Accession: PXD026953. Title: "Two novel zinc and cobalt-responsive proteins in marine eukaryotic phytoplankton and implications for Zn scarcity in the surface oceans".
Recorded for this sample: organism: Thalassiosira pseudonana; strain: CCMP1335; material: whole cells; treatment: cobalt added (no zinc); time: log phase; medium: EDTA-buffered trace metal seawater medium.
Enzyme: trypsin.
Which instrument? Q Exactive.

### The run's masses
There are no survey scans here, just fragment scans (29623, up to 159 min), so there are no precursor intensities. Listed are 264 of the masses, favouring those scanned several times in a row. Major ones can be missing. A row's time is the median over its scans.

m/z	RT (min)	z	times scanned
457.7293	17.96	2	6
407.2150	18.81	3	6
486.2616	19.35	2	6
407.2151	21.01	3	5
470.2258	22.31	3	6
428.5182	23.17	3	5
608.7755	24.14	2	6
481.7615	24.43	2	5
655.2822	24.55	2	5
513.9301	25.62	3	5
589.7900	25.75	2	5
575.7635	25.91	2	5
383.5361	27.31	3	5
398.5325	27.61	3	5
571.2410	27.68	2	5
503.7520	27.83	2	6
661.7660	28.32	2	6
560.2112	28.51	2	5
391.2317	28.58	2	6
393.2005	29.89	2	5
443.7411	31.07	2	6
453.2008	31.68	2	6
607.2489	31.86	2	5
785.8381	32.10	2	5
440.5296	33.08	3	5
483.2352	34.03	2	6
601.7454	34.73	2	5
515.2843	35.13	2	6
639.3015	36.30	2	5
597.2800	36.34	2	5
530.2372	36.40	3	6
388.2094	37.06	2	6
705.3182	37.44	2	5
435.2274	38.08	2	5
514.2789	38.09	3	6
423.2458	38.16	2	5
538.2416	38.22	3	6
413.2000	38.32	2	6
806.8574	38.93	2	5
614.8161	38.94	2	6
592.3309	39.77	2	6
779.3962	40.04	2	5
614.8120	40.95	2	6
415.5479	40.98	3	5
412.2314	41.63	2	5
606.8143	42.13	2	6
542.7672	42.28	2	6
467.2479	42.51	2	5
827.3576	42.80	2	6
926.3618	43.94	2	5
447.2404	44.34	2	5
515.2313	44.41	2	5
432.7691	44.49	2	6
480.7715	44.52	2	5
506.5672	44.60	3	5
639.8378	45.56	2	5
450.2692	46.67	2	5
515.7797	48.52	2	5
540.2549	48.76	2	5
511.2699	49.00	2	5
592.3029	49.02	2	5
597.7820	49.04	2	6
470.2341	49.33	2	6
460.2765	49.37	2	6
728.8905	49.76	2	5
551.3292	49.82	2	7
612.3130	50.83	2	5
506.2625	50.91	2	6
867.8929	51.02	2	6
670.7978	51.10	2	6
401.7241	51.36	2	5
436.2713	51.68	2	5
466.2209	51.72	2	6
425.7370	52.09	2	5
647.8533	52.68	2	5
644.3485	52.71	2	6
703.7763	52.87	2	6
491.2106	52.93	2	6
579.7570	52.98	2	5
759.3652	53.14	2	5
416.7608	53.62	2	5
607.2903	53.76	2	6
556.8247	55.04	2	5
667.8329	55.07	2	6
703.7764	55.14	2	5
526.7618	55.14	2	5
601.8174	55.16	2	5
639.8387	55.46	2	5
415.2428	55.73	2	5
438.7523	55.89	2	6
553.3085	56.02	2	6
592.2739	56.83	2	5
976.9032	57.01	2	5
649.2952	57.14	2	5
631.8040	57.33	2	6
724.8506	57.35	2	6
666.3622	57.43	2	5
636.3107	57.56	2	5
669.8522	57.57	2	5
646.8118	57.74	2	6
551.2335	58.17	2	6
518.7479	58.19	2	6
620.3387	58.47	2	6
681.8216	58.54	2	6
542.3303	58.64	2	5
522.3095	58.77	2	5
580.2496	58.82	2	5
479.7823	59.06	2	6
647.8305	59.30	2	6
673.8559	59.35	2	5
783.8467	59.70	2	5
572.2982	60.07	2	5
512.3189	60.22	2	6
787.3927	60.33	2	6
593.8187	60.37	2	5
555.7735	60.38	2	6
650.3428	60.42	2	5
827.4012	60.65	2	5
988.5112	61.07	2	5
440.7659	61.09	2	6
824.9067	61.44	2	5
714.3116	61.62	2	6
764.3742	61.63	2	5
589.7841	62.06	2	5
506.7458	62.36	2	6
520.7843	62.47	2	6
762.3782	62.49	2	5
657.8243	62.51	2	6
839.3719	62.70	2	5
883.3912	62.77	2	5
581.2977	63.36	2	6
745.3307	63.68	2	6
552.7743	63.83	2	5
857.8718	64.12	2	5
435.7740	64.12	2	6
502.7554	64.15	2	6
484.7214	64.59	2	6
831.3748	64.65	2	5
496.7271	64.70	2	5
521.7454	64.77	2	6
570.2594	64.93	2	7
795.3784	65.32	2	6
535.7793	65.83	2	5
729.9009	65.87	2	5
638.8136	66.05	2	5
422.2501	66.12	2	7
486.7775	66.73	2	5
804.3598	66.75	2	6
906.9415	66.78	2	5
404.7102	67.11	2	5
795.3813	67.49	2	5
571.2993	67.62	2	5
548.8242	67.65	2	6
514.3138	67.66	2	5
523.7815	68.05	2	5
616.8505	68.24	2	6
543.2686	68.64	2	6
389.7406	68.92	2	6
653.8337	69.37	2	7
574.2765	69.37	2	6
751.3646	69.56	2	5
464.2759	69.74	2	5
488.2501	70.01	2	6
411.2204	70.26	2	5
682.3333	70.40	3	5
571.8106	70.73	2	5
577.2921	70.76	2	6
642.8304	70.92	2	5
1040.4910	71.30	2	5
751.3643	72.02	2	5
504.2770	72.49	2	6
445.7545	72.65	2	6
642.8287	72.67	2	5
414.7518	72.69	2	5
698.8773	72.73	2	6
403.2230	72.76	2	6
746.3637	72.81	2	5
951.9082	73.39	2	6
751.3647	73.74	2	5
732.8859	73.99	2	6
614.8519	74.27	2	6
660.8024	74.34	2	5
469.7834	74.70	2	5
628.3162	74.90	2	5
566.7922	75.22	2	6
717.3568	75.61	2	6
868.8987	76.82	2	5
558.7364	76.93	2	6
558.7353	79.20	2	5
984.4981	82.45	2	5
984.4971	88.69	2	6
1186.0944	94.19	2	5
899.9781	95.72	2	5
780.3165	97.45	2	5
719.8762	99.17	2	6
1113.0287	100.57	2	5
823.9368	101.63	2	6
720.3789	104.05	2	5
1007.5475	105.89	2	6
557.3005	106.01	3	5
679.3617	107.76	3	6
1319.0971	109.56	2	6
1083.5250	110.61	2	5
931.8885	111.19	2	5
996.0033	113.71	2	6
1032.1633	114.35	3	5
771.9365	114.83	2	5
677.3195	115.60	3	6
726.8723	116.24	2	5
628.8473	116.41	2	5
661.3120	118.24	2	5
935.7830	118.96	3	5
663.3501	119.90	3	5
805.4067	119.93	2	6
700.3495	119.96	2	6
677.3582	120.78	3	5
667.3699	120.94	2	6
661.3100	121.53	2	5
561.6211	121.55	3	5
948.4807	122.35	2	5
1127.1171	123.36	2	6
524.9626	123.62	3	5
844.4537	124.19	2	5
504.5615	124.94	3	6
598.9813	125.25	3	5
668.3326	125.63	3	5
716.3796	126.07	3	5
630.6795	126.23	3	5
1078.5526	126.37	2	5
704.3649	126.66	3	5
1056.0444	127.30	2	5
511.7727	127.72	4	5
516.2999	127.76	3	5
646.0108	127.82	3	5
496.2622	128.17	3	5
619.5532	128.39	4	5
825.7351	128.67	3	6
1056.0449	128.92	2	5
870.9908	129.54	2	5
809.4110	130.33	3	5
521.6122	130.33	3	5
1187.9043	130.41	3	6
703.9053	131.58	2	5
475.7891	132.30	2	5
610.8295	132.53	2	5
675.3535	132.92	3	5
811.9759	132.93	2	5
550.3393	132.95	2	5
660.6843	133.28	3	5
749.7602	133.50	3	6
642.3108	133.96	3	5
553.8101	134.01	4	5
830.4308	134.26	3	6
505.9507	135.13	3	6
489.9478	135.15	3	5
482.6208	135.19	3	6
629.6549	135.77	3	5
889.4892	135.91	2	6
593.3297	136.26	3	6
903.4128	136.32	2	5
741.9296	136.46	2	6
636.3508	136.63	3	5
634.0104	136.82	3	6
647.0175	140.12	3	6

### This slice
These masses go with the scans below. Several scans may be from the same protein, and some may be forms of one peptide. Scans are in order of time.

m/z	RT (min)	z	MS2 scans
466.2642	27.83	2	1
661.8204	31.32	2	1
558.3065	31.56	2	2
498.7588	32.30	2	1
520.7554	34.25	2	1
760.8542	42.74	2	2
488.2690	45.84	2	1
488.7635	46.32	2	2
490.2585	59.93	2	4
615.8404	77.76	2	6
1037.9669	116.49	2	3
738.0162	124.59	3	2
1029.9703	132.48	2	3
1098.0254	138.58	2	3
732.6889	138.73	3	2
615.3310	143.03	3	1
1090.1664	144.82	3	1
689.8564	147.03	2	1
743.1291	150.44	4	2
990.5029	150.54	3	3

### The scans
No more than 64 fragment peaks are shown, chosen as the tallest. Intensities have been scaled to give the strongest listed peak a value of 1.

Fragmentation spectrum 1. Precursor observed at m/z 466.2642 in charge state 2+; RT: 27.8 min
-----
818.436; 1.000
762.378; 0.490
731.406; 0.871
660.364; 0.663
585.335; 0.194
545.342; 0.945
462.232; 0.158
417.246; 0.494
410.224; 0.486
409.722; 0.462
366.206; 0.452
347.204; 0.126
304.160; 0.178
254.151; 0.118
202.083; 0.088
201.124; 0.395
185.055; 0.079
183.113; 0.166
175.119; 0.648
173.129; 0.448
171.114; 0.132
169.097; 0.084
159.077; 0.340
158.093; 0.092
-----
Plausible peptides: {"LSADKLER": "99%"}
Peak assignments:
y1-NH3 158.093
int(SA) 159.077
a2 173.129
y1 175.119
b2-H2O 183.113
b2 201.124
b3-H2O 254.151
y2 304.160
y6²⁺ 366.206
y7²⁺ 409.722
y7²⁺ 13C 410.224
y3 417.246
y4 545.342
y5 660.364
y6 731.406
y7 818.436

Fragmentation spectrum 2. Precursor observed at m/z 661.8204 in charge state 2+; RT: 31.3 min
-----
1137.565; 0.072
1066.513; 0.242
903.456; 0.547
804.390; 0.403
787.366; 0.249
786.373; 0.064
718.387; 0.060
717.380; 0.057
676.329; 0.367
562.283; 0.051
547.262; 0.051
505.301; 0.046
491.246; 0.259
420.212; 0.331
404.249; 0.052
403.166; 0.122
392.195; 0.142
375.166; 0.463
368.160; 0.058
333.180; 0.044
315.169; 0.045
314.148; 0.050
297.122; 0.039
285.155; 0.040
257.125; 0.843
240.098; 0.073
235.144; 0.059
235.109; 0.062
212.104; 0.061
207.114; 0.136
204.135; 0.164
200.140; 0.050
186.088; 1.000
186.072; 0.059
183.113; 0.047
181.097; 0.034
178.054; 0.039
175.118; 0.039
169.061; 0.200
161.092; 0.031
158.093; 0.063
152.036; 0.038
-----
Plausible peptides: {"ANAYVQNAASEGK": "99%"}
Peak assignments:
a2 158.093
b2-NH3 169.061
b2 186.088
y2 204.135
int(AY-CO) 207.114
int(AY) 235.109
b3-NH3 240.098
b3 257.125
int(QNA) 314.148
y3-H2O 315.169
y3 333.180
b4-NH3 403.166
y4 420.212
y5 491.246
y6 562.283
y7 676.329
y8-H2O 786.373
y8-NH3 787.366
y8 804.390
y9 903.456
y10 1066.513
y11 1137.565

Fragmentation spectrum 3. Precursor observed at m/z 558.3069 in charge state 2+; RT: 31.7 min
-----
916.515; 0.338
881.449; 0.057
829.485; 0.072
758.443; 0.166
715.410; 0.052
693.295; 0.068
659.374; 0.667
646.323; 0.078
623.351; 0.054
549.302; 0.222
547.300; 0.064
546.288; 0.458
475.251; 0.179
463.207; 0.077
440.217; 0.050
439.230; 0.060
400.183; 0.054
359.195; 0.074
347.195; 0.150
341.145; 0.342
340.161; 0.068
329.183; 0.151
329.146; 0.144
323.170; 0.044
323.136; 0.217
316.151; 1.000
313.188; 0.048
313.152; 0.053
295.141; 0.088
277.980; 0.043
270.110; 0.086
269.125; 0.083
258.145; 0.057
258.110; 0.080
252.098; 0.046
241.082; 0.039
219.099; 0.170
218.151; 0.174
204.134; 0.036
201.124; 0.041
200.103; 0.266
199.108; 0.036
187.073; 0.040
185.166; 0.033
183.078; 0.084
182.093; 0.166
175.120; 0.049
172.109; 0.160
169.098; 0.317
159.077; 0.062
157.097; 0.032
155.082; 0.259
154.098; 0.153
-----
Plausible peptides: {"QASAVIAQEAK": "99%"}
Peak assignments:
int(AS) 159.077
a2 172.109
b2-H2O 182.093
b2-NH3 183.078
b2 200.103
y2-NH3 201.124
y2 218.151
int(QE) 258.110
int(SAV) 258.145
b3-H2O 269.125
b3-NH3 270.110
int(IAQ) 313.188
int(AQE) 329.146
y3-H2O 329.183
b4-H2O 340.161
b4-NH3 341.145
y3 347.195
int(AQEA) 400.183
b5-H2O 439.230
b5-NH3 440.217
y4 475.251
y5 546.288
prec-H2O²⁺ 549.302
b7-H2O 623.351
y6 659.374
y7 758.443
y8 829.485
b9-NH3 881.449
y9 916.515

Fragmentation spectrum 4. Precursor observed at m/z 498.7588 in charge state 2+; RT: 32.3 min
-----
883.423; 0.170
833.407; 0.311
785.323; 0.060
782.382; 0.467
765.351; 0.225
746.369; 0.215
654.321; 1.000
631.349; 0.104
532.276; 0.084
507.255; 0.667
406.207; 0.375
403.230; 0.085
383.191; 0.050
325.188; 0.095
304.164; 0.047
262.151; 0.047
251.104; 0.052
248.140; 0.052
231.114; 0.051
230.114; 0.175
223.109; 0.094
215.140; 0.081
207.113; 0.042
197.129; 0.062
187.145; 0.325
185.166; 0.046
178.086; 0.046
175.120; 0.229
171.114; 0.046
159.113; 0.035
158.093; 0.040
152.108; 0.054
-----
Plausible peptides: {"LTQFTGSSR": "99%"}
Peak assignments:
y1-NH3 158.093
y1 175.120
a2 187.145
b2-H2O 197.129
b2 215.140
int(TQ) 230.114
y2 262.151
b3-H2O 325.188
y4 406.207
y5 507.255
y6 654.321
y7-NH3 765.351
y7 782.382
y8 883.423

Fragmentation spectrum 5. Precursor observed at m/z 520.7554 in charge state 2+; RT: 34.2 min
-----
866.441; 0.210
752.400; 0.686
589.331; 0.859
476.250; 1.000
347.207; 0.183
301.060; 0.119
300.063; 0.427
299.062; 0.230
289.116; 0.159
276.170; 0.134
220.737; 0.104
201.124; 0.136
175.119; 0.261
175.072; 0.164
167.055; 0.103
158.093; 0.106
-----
Plausible peptides: {"SSNYIEATR": "99%"}
Peak assignments:
y1-NH3 158.093
b2 175.072
y1 175.119
y2 276.170
b3 289.116
y3 347.207
y4 476.250
y5 589.331
y6 752.400
y7 866.441

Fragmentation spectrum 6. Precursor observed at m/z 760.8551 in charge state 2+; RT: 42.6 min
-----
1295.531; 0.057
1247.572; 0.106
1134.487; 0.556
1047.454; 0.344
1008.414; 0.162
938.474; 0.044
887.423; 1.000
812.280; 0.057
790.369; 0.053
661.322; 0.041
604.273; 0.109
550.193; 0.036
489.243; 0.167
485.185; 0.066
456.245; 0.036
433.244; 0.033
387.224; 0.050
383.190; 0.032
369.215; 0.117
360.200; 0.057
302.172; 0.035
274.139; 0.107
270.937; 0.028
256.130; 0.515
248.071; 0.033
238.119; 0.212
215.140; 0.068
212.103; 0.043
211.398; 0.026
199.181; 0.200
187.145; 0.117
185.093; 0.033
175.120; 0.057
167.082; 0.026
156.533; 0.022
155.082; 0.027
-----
Plausible peptides: {"ATTLSC(cam)PSVDEGQR": "99%"}
Peak assignments:
b2-H2O 155.082
int(PS-H2O) 167.082
y1 175.120
int(PS) 185.093
int(TL-CO) 187.145
int(TL) 215.140
int(SC(cam)) 248.071
b3-H2O 256.130
b3 274.139
int(TLS) 302.172
y3 360.200
b4-H2O 369.215
b4 387.224
b5-H2O 456.245
y4 489.243
y5 604.273
y7 790.369
y8 887.423
y9 1047.454
y10 1134.487
y11 1247.572

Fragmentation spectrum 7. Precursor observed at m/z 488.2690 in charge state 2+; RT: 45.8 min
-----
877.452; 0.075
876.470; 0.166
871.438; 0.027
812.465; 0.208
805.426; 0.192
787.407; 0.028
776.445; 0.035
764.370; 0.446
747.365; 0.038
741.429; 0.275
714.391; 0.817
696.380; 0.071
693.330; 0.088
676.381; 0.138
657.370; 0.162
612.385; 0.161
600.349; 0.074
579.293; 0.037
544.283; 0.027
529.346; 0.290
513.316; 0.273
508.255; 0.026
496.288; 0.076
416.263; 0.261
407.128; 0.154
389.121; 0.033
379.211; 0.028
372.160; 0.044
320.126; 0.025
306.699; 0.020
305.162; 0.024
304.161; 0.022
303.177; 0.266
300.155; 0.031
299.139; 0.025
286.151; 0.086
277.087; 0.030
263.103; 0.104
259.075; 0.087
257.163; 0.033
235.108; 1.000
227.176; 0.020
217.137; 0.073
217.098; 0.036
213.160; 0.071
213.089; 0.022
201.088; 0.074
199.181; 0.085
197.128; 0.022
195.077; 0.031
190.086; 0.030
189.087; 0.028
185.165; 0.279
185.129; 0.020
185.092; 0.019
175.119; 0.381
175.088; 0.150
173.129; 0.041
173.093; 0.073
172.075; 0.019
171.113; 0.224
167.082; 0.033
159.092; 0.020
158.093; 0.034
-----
Plausible peptides: {"VAEM(ox)LLQR": "99%"}
Peak assignments:
y1-NH3 158.093
b2 171.113
y1 175.119
y2-NH3 286.151
b3 300.155
y2 303.177
y3 416.263
y4 529.346
y5-CH4SO 612.385
y5 676.381
y6-CH4SO 741.429
y6-H2O 787.407
y6 805.426
y7-CH4SO 812.465
y7 876.470

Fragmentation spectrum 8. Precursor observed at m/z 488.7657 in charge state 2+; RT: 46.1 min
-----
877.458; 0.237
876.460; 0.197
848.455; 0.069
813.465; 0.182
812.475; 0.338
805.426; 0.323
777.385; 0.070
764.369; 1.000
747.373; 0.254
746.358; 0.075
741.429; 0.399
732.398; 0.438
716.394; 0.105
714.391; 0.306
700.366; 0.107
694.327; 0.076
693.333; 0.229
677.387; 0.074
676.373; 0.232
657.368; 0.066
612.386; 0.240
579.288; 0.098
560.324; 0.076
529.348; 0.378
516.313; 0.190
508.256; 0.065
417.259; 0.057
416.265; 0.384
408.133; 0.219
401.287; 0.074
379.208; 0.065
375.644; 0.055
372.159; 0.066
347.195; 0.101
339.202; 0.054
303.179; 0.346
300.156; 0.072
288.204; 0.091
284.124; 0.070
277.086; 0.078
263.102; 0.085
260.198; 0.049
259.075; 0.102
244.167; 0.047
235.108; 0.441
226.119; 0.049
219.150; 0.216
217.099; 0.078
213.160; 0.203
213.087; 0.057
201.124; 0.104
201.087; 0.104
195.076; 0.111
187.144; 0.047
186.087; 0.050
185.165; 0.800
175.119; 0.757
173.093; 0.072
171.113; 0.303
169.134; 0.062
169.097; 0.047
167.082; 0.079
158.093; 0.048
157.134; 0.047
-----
Plausible peptides: {"VAEM(ox)LLQR picked at isotope +1": "90%"}
Peak assignments:
y1-NH3 158.093
b2 171.113
y1 175.119
b3 300.156
y2 303.179
y3 416.265
y4 529.348
y5-CH4SO 612.386
y6-CH4SO 741.429
y6 805.426
y7 876.460
y7 13C 877.458

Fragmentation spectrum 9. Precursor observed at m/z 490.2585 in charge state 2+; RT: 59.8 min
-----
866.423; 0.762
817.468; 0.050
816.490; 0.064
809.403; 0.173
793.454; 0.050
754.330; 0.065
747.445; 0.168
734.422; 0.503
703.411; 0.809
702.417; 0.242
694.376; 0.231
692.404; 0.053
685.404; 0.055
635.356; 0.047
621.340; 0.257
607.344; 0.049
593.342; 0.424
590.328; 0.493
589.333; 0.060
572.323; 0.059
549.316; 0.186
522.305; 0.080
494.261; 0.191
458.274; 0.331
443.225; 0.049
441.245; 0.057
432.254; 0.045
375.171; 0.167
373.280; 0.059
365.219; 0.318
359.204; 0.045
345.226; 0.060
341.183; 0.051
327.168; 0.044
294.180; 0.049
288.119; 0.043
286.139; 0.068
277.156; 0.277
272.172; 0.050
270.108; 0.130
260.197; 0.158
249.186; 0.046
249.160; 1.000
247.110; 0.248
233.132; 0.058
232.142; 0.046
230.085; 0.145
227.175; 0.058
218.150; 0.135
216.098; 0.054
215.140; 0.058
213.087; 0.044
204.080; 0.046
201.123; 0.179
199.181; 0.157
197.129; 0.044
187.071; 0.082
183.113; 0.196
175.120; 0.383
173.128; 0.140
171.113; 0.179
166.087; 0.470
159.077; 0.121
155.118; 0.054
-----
Plausible peptides: {"LGDSIEFAK": "99%"}
Peak assignments:
b2 171.113
y2-NH3 201.123
y2 218.150
b3 286.139
y3 365.219
y4 494.261
y5-H2O 589.333
y5 607.344
y6 694.376
y7 809.403
y8 866.423

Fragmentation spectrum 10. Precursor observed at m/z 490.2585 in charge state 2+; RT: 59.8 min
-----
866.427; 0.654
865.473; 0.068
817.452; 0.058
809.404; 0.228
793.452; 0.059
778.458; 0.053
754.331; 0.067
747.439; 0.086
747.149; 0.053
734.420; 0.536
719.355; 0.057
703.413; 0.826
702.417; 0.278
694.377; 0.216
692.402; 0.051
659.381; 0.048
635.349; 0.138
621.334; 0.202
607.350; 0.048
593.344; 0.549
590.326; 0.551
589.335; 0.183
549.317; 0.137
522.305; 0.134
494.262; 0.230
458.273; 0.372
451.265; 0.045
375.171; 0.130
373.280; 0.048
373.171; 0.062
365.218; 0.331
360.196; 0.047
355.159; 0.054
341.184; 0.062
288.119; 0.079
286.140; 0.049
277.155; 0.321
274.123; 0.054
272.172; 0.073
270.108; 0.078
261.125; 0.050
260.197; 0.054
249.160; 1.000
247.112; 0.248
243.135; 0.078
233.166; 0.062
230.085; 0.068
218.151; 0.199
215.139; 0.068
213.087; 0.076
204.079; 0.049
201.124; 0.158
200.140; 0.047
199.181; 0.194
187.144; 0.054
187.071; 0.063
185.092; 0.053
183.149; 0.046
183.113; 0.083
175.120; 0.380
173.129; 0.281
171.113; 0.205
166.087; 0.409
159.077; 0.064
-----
Same precursor as scan 9 and at about the same time. Shared peaks include scan 9's b3, y2, y3, y4, y5, y6, y7 and y8.
Plausible peptides: {"LGDSIEFAK": "99%"}
Peak assignments:
b2 171.113
y2-H2O 200.140
y2-NH3 201.124
y2 218.151
b3 286.140
b4-H2O 355.159
y3 365.218
b4 373.171
y4 494.262
y5-H2O 589.335
y5-NH3 590.326
y5 607.350
y6 694.377
y7 809.404
y8 866.427

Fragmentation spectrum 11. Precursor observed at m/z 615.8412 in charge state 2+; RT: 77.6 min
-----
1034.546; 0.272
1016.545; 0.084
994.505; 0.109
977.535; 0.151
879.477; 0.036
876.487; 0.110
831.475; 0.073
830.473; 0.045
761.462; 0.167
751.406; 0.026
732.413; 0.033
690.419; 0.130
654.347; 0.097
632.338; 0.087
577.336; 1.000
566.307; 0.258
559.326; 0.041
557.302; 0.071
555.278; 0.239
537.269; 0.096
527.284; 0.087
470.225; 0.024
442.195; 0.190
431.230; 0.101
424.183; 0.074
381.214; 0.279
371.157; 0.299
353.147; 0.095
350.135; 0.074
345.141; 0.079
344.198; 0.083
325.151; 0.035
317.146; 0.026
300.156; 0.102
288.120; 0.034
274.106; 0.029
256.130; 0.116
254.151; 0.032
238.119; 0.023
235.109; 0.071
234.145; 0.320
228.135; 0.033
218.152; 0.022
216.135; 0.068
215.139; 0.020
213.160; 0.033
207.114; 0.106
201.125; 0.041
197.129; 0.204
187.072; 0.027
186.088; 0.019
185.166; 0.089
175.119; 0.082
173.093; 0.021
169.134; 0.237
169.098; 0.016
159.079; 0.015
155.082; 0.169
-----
Plausible peptides: {"VPGTDAIPVFSK": "99%"}
Peak assignments:
int(PG) 155.082
int(GT) 159.079
a2 169.134
int(DA) 187.072
b2 197.129
int(FS-CO) 207.114
y2-H2O 216.135
y2 234.145
int(FS) 235.109
int(PGT-H2O) 238.119
b3 254.151
int(PGT) 256.130
int(GTD) 274.106
int(TDA) 288.120
int(DAI) 300.156
int(PVF) 344.198
int(GTDA) 345.141
int(PGTD) 371.157
y3 381.214
int(PVFS) 431.230
int(PGTDA) 442.195
b5 470.225
int(PGTDAI) 555.278
y11-H2O²⁺ 557.302
y5-H2O 559.326
y11²⁺ 566.307
y5 577.336
b7 654.347
y6 690.419
b8 751.406
y7 761.462
y8 876.487
y9 977.535
y10-H2O 1016.545
y10 1034.546

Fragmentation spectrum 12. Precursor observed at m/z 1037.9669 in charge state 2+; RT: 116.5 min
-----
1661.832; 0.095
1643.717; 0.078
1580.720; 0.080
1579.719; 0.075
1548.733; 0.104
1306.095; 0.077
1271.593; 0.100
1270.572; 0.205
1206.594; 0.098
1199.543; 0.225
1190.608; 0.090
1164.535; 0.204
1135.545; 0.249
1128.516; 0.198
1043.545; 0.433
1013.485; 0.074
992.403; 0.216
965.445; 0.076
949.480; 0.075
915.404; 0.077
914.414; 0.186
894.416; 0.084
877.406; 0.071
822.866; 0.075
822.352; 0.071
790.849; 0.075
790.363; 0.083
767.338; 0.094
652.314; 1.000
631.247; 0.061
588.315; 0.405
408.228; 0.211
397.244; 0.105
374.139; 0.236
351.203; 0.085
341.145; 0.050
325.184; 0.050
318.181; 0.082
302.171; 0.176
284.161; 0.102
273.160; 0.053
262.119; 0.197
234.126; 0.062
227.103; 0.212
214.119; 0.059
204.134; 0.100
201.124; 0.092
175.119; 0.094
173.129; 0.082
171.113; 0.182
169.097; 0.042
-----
Plausible peptides: {"VAFNPEM(ox)AGEVFDPM(ox)GFGK": "99%"}
Peak assignments:
b2 171.113
y2 204.134
int(GFG) 262.119
b3 318.181
int(NPE) 341.145
y3 351.203
int(PEM(ox)) 374.139
y4 408.228
y6-CH4SO 588.315
y6 652.314
y7 767.338
y15-CH4SO²⁺ 790.363
y15²⁺ 822.352
y8 914.414
b9-H2O 915.404
y9-CH4SO 949.480
y9 1013.485
y11-CH4SO 1135.545
y11 1199.543
y12 1270.572
y15-CH4SO 1579.719
y15-CH4SO 13C 1580.720
y15 1643.717

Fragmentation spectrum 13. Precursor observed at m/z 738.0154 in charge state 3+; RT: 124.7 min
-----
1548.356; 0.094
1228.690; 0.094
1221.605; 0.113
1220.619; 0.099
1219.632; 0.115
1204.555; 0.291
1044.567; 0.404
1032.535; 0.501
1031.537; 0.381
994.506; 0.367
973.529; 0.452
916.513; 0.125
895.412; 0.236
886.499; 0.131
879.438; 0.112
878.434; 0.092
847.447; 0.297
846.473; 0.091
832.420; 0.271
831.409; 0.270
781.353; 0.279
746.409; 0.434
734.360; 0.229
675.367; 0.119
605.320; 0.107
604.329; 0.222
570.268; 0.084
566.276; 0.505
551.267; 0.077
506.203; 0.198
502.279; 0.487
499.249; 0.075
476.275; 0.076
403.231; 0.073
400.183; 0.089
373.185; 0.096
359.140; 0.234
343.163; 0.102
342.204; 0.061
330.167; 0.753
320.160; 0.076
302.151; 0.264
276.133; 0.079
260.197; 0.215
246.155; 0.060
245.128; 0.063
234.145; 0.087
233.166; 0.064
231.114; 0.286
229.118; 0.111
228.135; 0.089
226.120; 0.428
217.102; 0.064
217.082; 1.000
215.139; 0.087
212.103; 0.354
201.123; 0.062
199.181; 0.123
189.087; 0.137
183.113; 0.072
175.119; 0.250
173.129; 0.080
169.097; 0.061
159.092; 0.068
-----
Plausible peptides: {"GAFPN(deam)M(ox)FPNPQFLEESEIK": "40%", "GAFPNM(ox)FPN(deam)PQFLEESEIK": "25%", "GAFPNM(ox)FPNPQFLEESEIK picked at isotope +1": "15%", "GAFPNM(ox)FPNPQ(deam)FLEESEIK": "5%"}
Peak assignments for the leading candidate:
y2 260.197
b3 276.133
b4 373.185
y4 476.275
y5 605.320
y6 734.360
y7 847.447
y8 994.506
y10 1219.632
Likely interfering peptide: GGLDFLKDDENINSQPFM(ox)R/3 at m/z 738.02, with y1 175.119, b3 228.135, b4 343.163, y4 566.276, y7 895.412, b11 1204.555

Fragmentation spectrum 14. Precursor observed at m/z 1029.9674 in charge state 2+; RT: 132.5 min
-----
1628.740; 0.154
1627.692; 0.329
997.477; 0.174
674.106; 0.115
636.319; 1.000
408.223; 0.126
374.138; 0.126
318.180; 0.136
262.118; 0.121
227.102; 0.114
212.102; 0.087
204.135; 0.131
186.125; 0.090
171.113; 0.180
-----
Relative to scan 12, the neutral mass is about 16.00 Da lighter. Recurring here: scan 12's b2, b3, y2 and y4. Shifted by that mass: that scan's y6 to 636.319, y9 to 997.477, y15 to 1627.692.
Plausible peptides: {"VAFNPEM(ox)AGEVFDPMGFGK": "90%"}
Peak assignments:
b2 171.113
y2-H2O 186.125
y2 204.135
int(NP) 212.102
int(PE) 227.102
int(FN) 262.118
b3 318.180
int(PEM(ox)) 374.138
y4 408.223
y6 636.319
y9 997.477
y15 1627.692

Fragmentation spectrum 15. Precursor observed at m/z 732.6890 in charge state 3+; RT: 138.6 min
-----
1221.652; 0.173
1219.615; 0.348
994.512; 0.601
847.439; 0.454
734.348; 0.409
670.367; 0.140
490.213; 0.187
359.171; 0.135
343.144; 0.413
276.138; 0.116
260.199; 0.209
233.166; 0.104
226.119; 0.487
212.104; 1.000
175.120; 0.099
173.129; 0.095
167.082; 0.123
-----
Plausible peptides: {"GAFPNMFPNPQFLEESEIK picked at isotope +1": "85%"}
Peak assignments:
int(PN) 212.104
int(PQ) 226.119
y2 260.199
b3 276.138
int(PNM) 343.144
y6-NH3²⁺ 359.171
int(FPNM) 490.213
y6 734.348
y7 847.439
y8 994.512
y10 1219.615

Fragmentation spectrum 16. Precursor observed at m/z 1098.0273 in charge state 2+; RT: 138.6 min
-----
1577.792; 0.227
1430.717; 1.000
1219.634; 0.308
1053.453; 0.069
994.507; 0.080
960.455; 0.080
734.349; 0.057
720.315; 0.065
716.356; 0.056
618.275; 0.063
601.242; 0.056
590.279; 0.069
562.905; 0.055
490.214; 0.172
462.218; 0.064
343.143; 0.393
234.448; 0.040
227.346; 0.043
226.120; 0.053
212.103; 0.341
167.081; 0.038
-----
Plausible peptides: {"GAFPNMFPNPQFLEESEIK": "90%"}
Peak assignments:
int(PN) 212.103
int(PQ) 226.120
int(PNM) 343.143
int(FPNM) 490.214
a6 590.279
b6-NH3 601.242
b6 618.275
y6-H2O 716.356
y6 734.349
y16²⁺ 960.455
y8 994.507
y10 1219.634
y12 1430.717
y13 1577.792

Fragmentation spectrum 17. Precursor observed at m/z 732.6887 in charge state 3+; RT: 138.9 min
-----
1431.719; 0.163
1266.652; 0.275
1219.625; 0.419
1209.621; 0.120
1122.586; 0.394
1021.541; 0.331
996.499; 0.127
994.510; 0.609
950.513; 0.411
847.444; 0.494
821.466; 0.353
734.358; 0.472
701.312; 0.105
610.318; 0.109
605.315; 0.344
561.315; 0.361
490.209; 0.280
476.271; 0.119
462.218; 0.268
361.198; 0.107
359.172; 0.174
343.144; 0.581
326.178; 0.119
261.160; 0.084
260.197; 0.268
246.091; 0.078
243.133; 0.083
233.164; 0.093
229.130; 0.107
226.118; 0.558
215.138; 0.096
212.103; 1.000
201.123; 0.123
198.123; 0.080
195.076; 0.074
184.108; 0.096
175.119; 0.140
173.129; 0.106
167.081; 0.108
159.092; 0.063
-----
Plausible peptides: {"GAFPNMFPNPQFLEESEIK picked at isotope +1": "85%", "GAFPNMFPN(deam)PQFLEESEIK": "5%"}
Peak assignments for the leading candidate:
y2 260.197
int(PNM) 343.144
y6-NH3²⁺ 359.172
y4 476.271
int(FPNM) 490.209
y5 605.315
y10²⁺ 610.318
int(PNMFPN) 701.312
y6 734.358
y7 847.444
y8 994.510
y10 1219.625

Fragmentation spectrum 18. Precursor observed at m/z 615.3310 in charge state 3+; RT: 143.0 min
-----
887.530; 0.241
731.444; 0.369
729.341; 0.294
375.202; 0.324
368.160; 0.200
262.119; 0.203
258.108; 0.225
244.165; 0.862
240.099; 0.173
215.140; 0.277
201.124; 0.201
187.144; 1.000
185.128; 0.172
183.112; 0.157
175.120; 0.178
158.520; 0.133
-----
Plausible peptides: {"TLEQQEVEGVFNLLPK": "90%"}
Peak assignments:
a2 187.144
b2 215.140
int(EQ-H2O) 240.099
y2 244.165
int(EQ) 258.108
int(FN) 262.119
int(FNL) 375.202
b6 729.341
y6 731.444
y8 887.530

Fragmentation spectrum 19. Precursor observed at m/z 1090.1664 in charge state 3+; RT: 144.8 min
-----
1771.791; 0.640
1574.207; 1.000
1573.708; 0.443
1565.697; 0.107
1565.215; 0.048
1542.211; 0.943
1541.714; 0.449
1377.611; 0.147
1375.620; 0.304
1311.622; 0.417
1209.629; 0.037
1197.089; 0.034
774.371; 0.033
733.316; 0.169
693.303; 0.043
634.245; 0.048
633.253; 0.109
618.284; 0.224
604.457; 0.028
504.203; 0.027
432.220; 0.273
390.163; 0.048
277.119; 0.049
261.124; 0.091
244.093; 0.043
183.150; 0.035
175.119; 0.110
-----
Plausible peptides: unassigned

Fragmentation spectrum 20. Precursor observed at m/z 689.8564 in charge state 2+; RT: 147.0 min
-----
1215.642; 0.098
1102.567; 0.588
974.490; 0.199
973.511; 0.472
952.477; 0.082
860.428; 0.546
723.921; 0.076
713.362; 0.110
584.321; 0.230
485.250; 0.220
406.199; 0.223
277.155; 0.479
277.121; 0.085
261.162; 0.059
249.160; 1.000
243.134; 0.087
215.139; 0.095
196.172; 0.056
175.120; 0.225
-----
Plausible peptides: {"YLEIFEVFYR": "99%"}
Peak assignments:
y1 175.120
int(LE-CO) 215.139
int(LE) 243.134
a2 249.160
int(IF) 261.162
int(FE) 277.121
b2 277.155
b3 406.199
y3 485.250
y4 584.321
y5 713.362
y6 860.428
y7 973.511
y8 1102.567
y9 1215.642

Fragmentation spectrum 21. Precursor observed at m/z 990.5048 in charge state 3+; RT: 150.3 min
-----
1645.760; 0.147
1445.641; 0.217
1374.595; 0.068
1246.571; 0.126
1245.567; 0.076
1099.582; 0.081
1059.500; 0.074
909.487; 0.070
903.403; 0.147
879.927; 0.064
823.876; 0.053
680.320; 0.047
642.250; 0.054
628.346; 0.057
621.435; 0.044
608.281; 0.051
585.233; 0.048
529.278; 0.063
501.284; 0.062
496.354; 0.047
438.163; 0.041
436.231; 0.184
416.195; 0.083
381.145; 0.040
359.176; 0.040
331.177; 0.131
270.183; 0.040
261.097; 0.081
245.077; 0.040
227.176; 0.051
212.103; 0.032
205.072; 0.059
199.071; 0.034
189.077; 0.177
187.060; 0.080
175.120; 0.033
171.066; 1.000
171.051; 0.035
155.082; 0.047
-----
Plausible peptides: {"EDPGGFGIVLLLLSIAEGEGVSHAGDNFR": "90%"}
Peak assignments:
y1 175.120
int(PGG) 212.103
b2 245.077
int(GIV) 270.183
b4-H2O 381.145
int(PGGFG) 416.195
y3 436.231
b5-H2O 438.163
int(PGGFGI) 529.278
b6-H2O 585.233
y5 608.281
b7-H2O 642.250
y17²⁺ 879.927
y8 903.403
y10 1059.500
y12 1245.567
y13 1374.595
y14 1445.641
y16 1645.760

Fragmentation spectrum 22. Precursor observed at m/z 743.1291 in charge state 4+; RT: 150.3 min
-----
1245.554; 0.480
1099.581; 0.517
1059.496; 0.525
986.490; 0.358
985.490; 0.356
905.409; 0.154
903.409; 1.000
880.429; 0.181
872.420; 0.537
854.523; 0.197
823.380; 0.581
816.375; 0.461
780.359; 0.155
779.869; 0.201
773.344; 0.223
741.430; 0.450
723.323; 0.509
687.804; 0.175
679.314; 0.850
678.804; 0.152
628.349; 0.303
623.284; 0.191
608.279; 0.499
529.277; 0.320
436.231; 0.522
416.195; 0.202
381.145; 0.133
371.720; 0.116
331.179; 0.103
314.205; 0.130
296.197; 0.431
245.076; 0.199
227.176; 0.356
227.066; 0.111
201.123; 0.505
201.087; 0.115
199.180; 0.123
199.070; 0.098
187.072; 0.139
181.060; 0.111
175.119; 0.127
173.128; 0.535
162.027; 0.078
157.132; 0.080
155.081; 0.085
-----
Same neutral mass as scan 21, in a different charge state and at about the same time. The peaks in common include that scan's b2, y1, y3, y5, y8, y10 and y12.
Plausible peptides: {"EDPGGFGIVLLLLSIAEGEGVSHAGDNFR": "99%"}
Peak assignments:
int(PG) 155.081
int(LS-CO) 173.128
y1 175.119
int(EG) 187.072
int(LL-CO) 199.180
int(AE) 201.087
int(LS) 201.123
b2-H2O 227.066
int(LL) 227.176
b2 245.076
int(LLS-H2O) 296.197
int(LLS) 314.205
int(PGGFG) 416.195
y3 436.231
int(PGGFGI) 529.277
y5 608.279
y12²⁺ 623.284
y13-H2O²⁺ 678.804
y6 679.314
y13²⁺ 687.804
y14²⁺ 723.323
b8 773.344
y15²⁺ 779.869
y7 816.375
y16²⁺ 823.380
b9 872.420
y8 903.409
b10 985.490
b10 13C 986.490
y10 1059.496
y12 1245.554

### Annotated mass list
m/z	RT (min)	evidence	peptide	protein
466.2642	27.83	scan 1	LSADKLER	Lhcr10
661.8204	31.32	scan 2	ANAYVQNAASEGK	rps2
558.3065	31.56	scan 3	QASAVIAQEAK	rps2
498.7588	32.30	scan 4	LTQFTGSSR	ALD2
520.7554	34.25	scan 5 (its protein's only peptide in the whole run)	SSNYIEATR	peptidylprolyl isomerase (B5YLN9) (rests on one peptide)
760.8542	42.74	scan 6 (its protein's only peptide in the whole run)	ATTLSC(cam)PSVDEGQR	Rieske domain-containing protein (B8BV16) (rests on one peptide)
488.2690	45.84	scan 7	VAEM(ox)LLQR	ALD2
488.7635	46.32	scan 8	VAEM(ox)LLQR picked at isotope +1	ALD2
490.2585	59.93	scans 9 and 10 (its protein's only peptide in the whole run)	LGDSIEFAK	diaminopimelate epimerase (B8LBN1) (rests on one peptide)
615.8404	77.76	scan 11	VPGTDAIPVFSK	Peroxisomal membrane protein (B8C443)
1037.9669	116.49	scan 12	VAFNPEM(ox)AGEVFDPM(ox)GFGK	Lhcr10
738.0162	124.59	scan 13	GAFPN(deam)M(ox)FPNPQFLEESEIK (uncertain)	Lhcr10
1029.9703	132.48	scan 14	VAFNPEM(ox)AGEVFDPMGFGK	Lhcr10
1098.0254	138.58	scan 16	GAFPNMFPNPQFLEESEIK	Lhcr10
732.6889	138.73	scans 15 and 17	GAFPNMFPNPQFLEESEIK picked at isotope +1	Lhcr10
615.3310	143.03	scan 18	TLEQQEVEGVFNLLPK	rps2
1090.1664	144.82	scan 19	not assigned	-
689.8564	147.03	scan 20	YLEIFEVFYR	Chromate transporter (B8C5S5)
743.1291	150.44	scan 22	EDPGGFGIVLLLLSIAEGEGVSHAGDNFR	Lhcr10
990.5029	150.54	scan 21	EDPGGFGIVLLLLSIAEGEGVSHAGDNFR	Lhcr10

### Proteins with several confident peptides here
- Scans 1, 12, 13, 14, 15, 16, 17, 21 and 22: 4 peptides of Fucoxanthin chlorophyll a/c light-harvesting protein (Lhcr10, B8C2Y4, Thalassiosira pseudonana). These scans cover residues 44-62, 68-86, 126-154 and 175-182 of its 220 residues.
- Scans 2, 3 and 18: 3 peptides of Small ribosomal subunit protein uS2c (rps2, A0T0Q8, Thalassiosira pseudonana). These scans cover residues 53-65, 75-85 and 117-132 of its 227 residues.
- Scans 4, 7 and 8: 2 peptides of Aldehyde dehydrogenase (ALD2, B5YLY2, Thalassiosira pseudonana). These scans cover residues 260-276 of its 537 residues.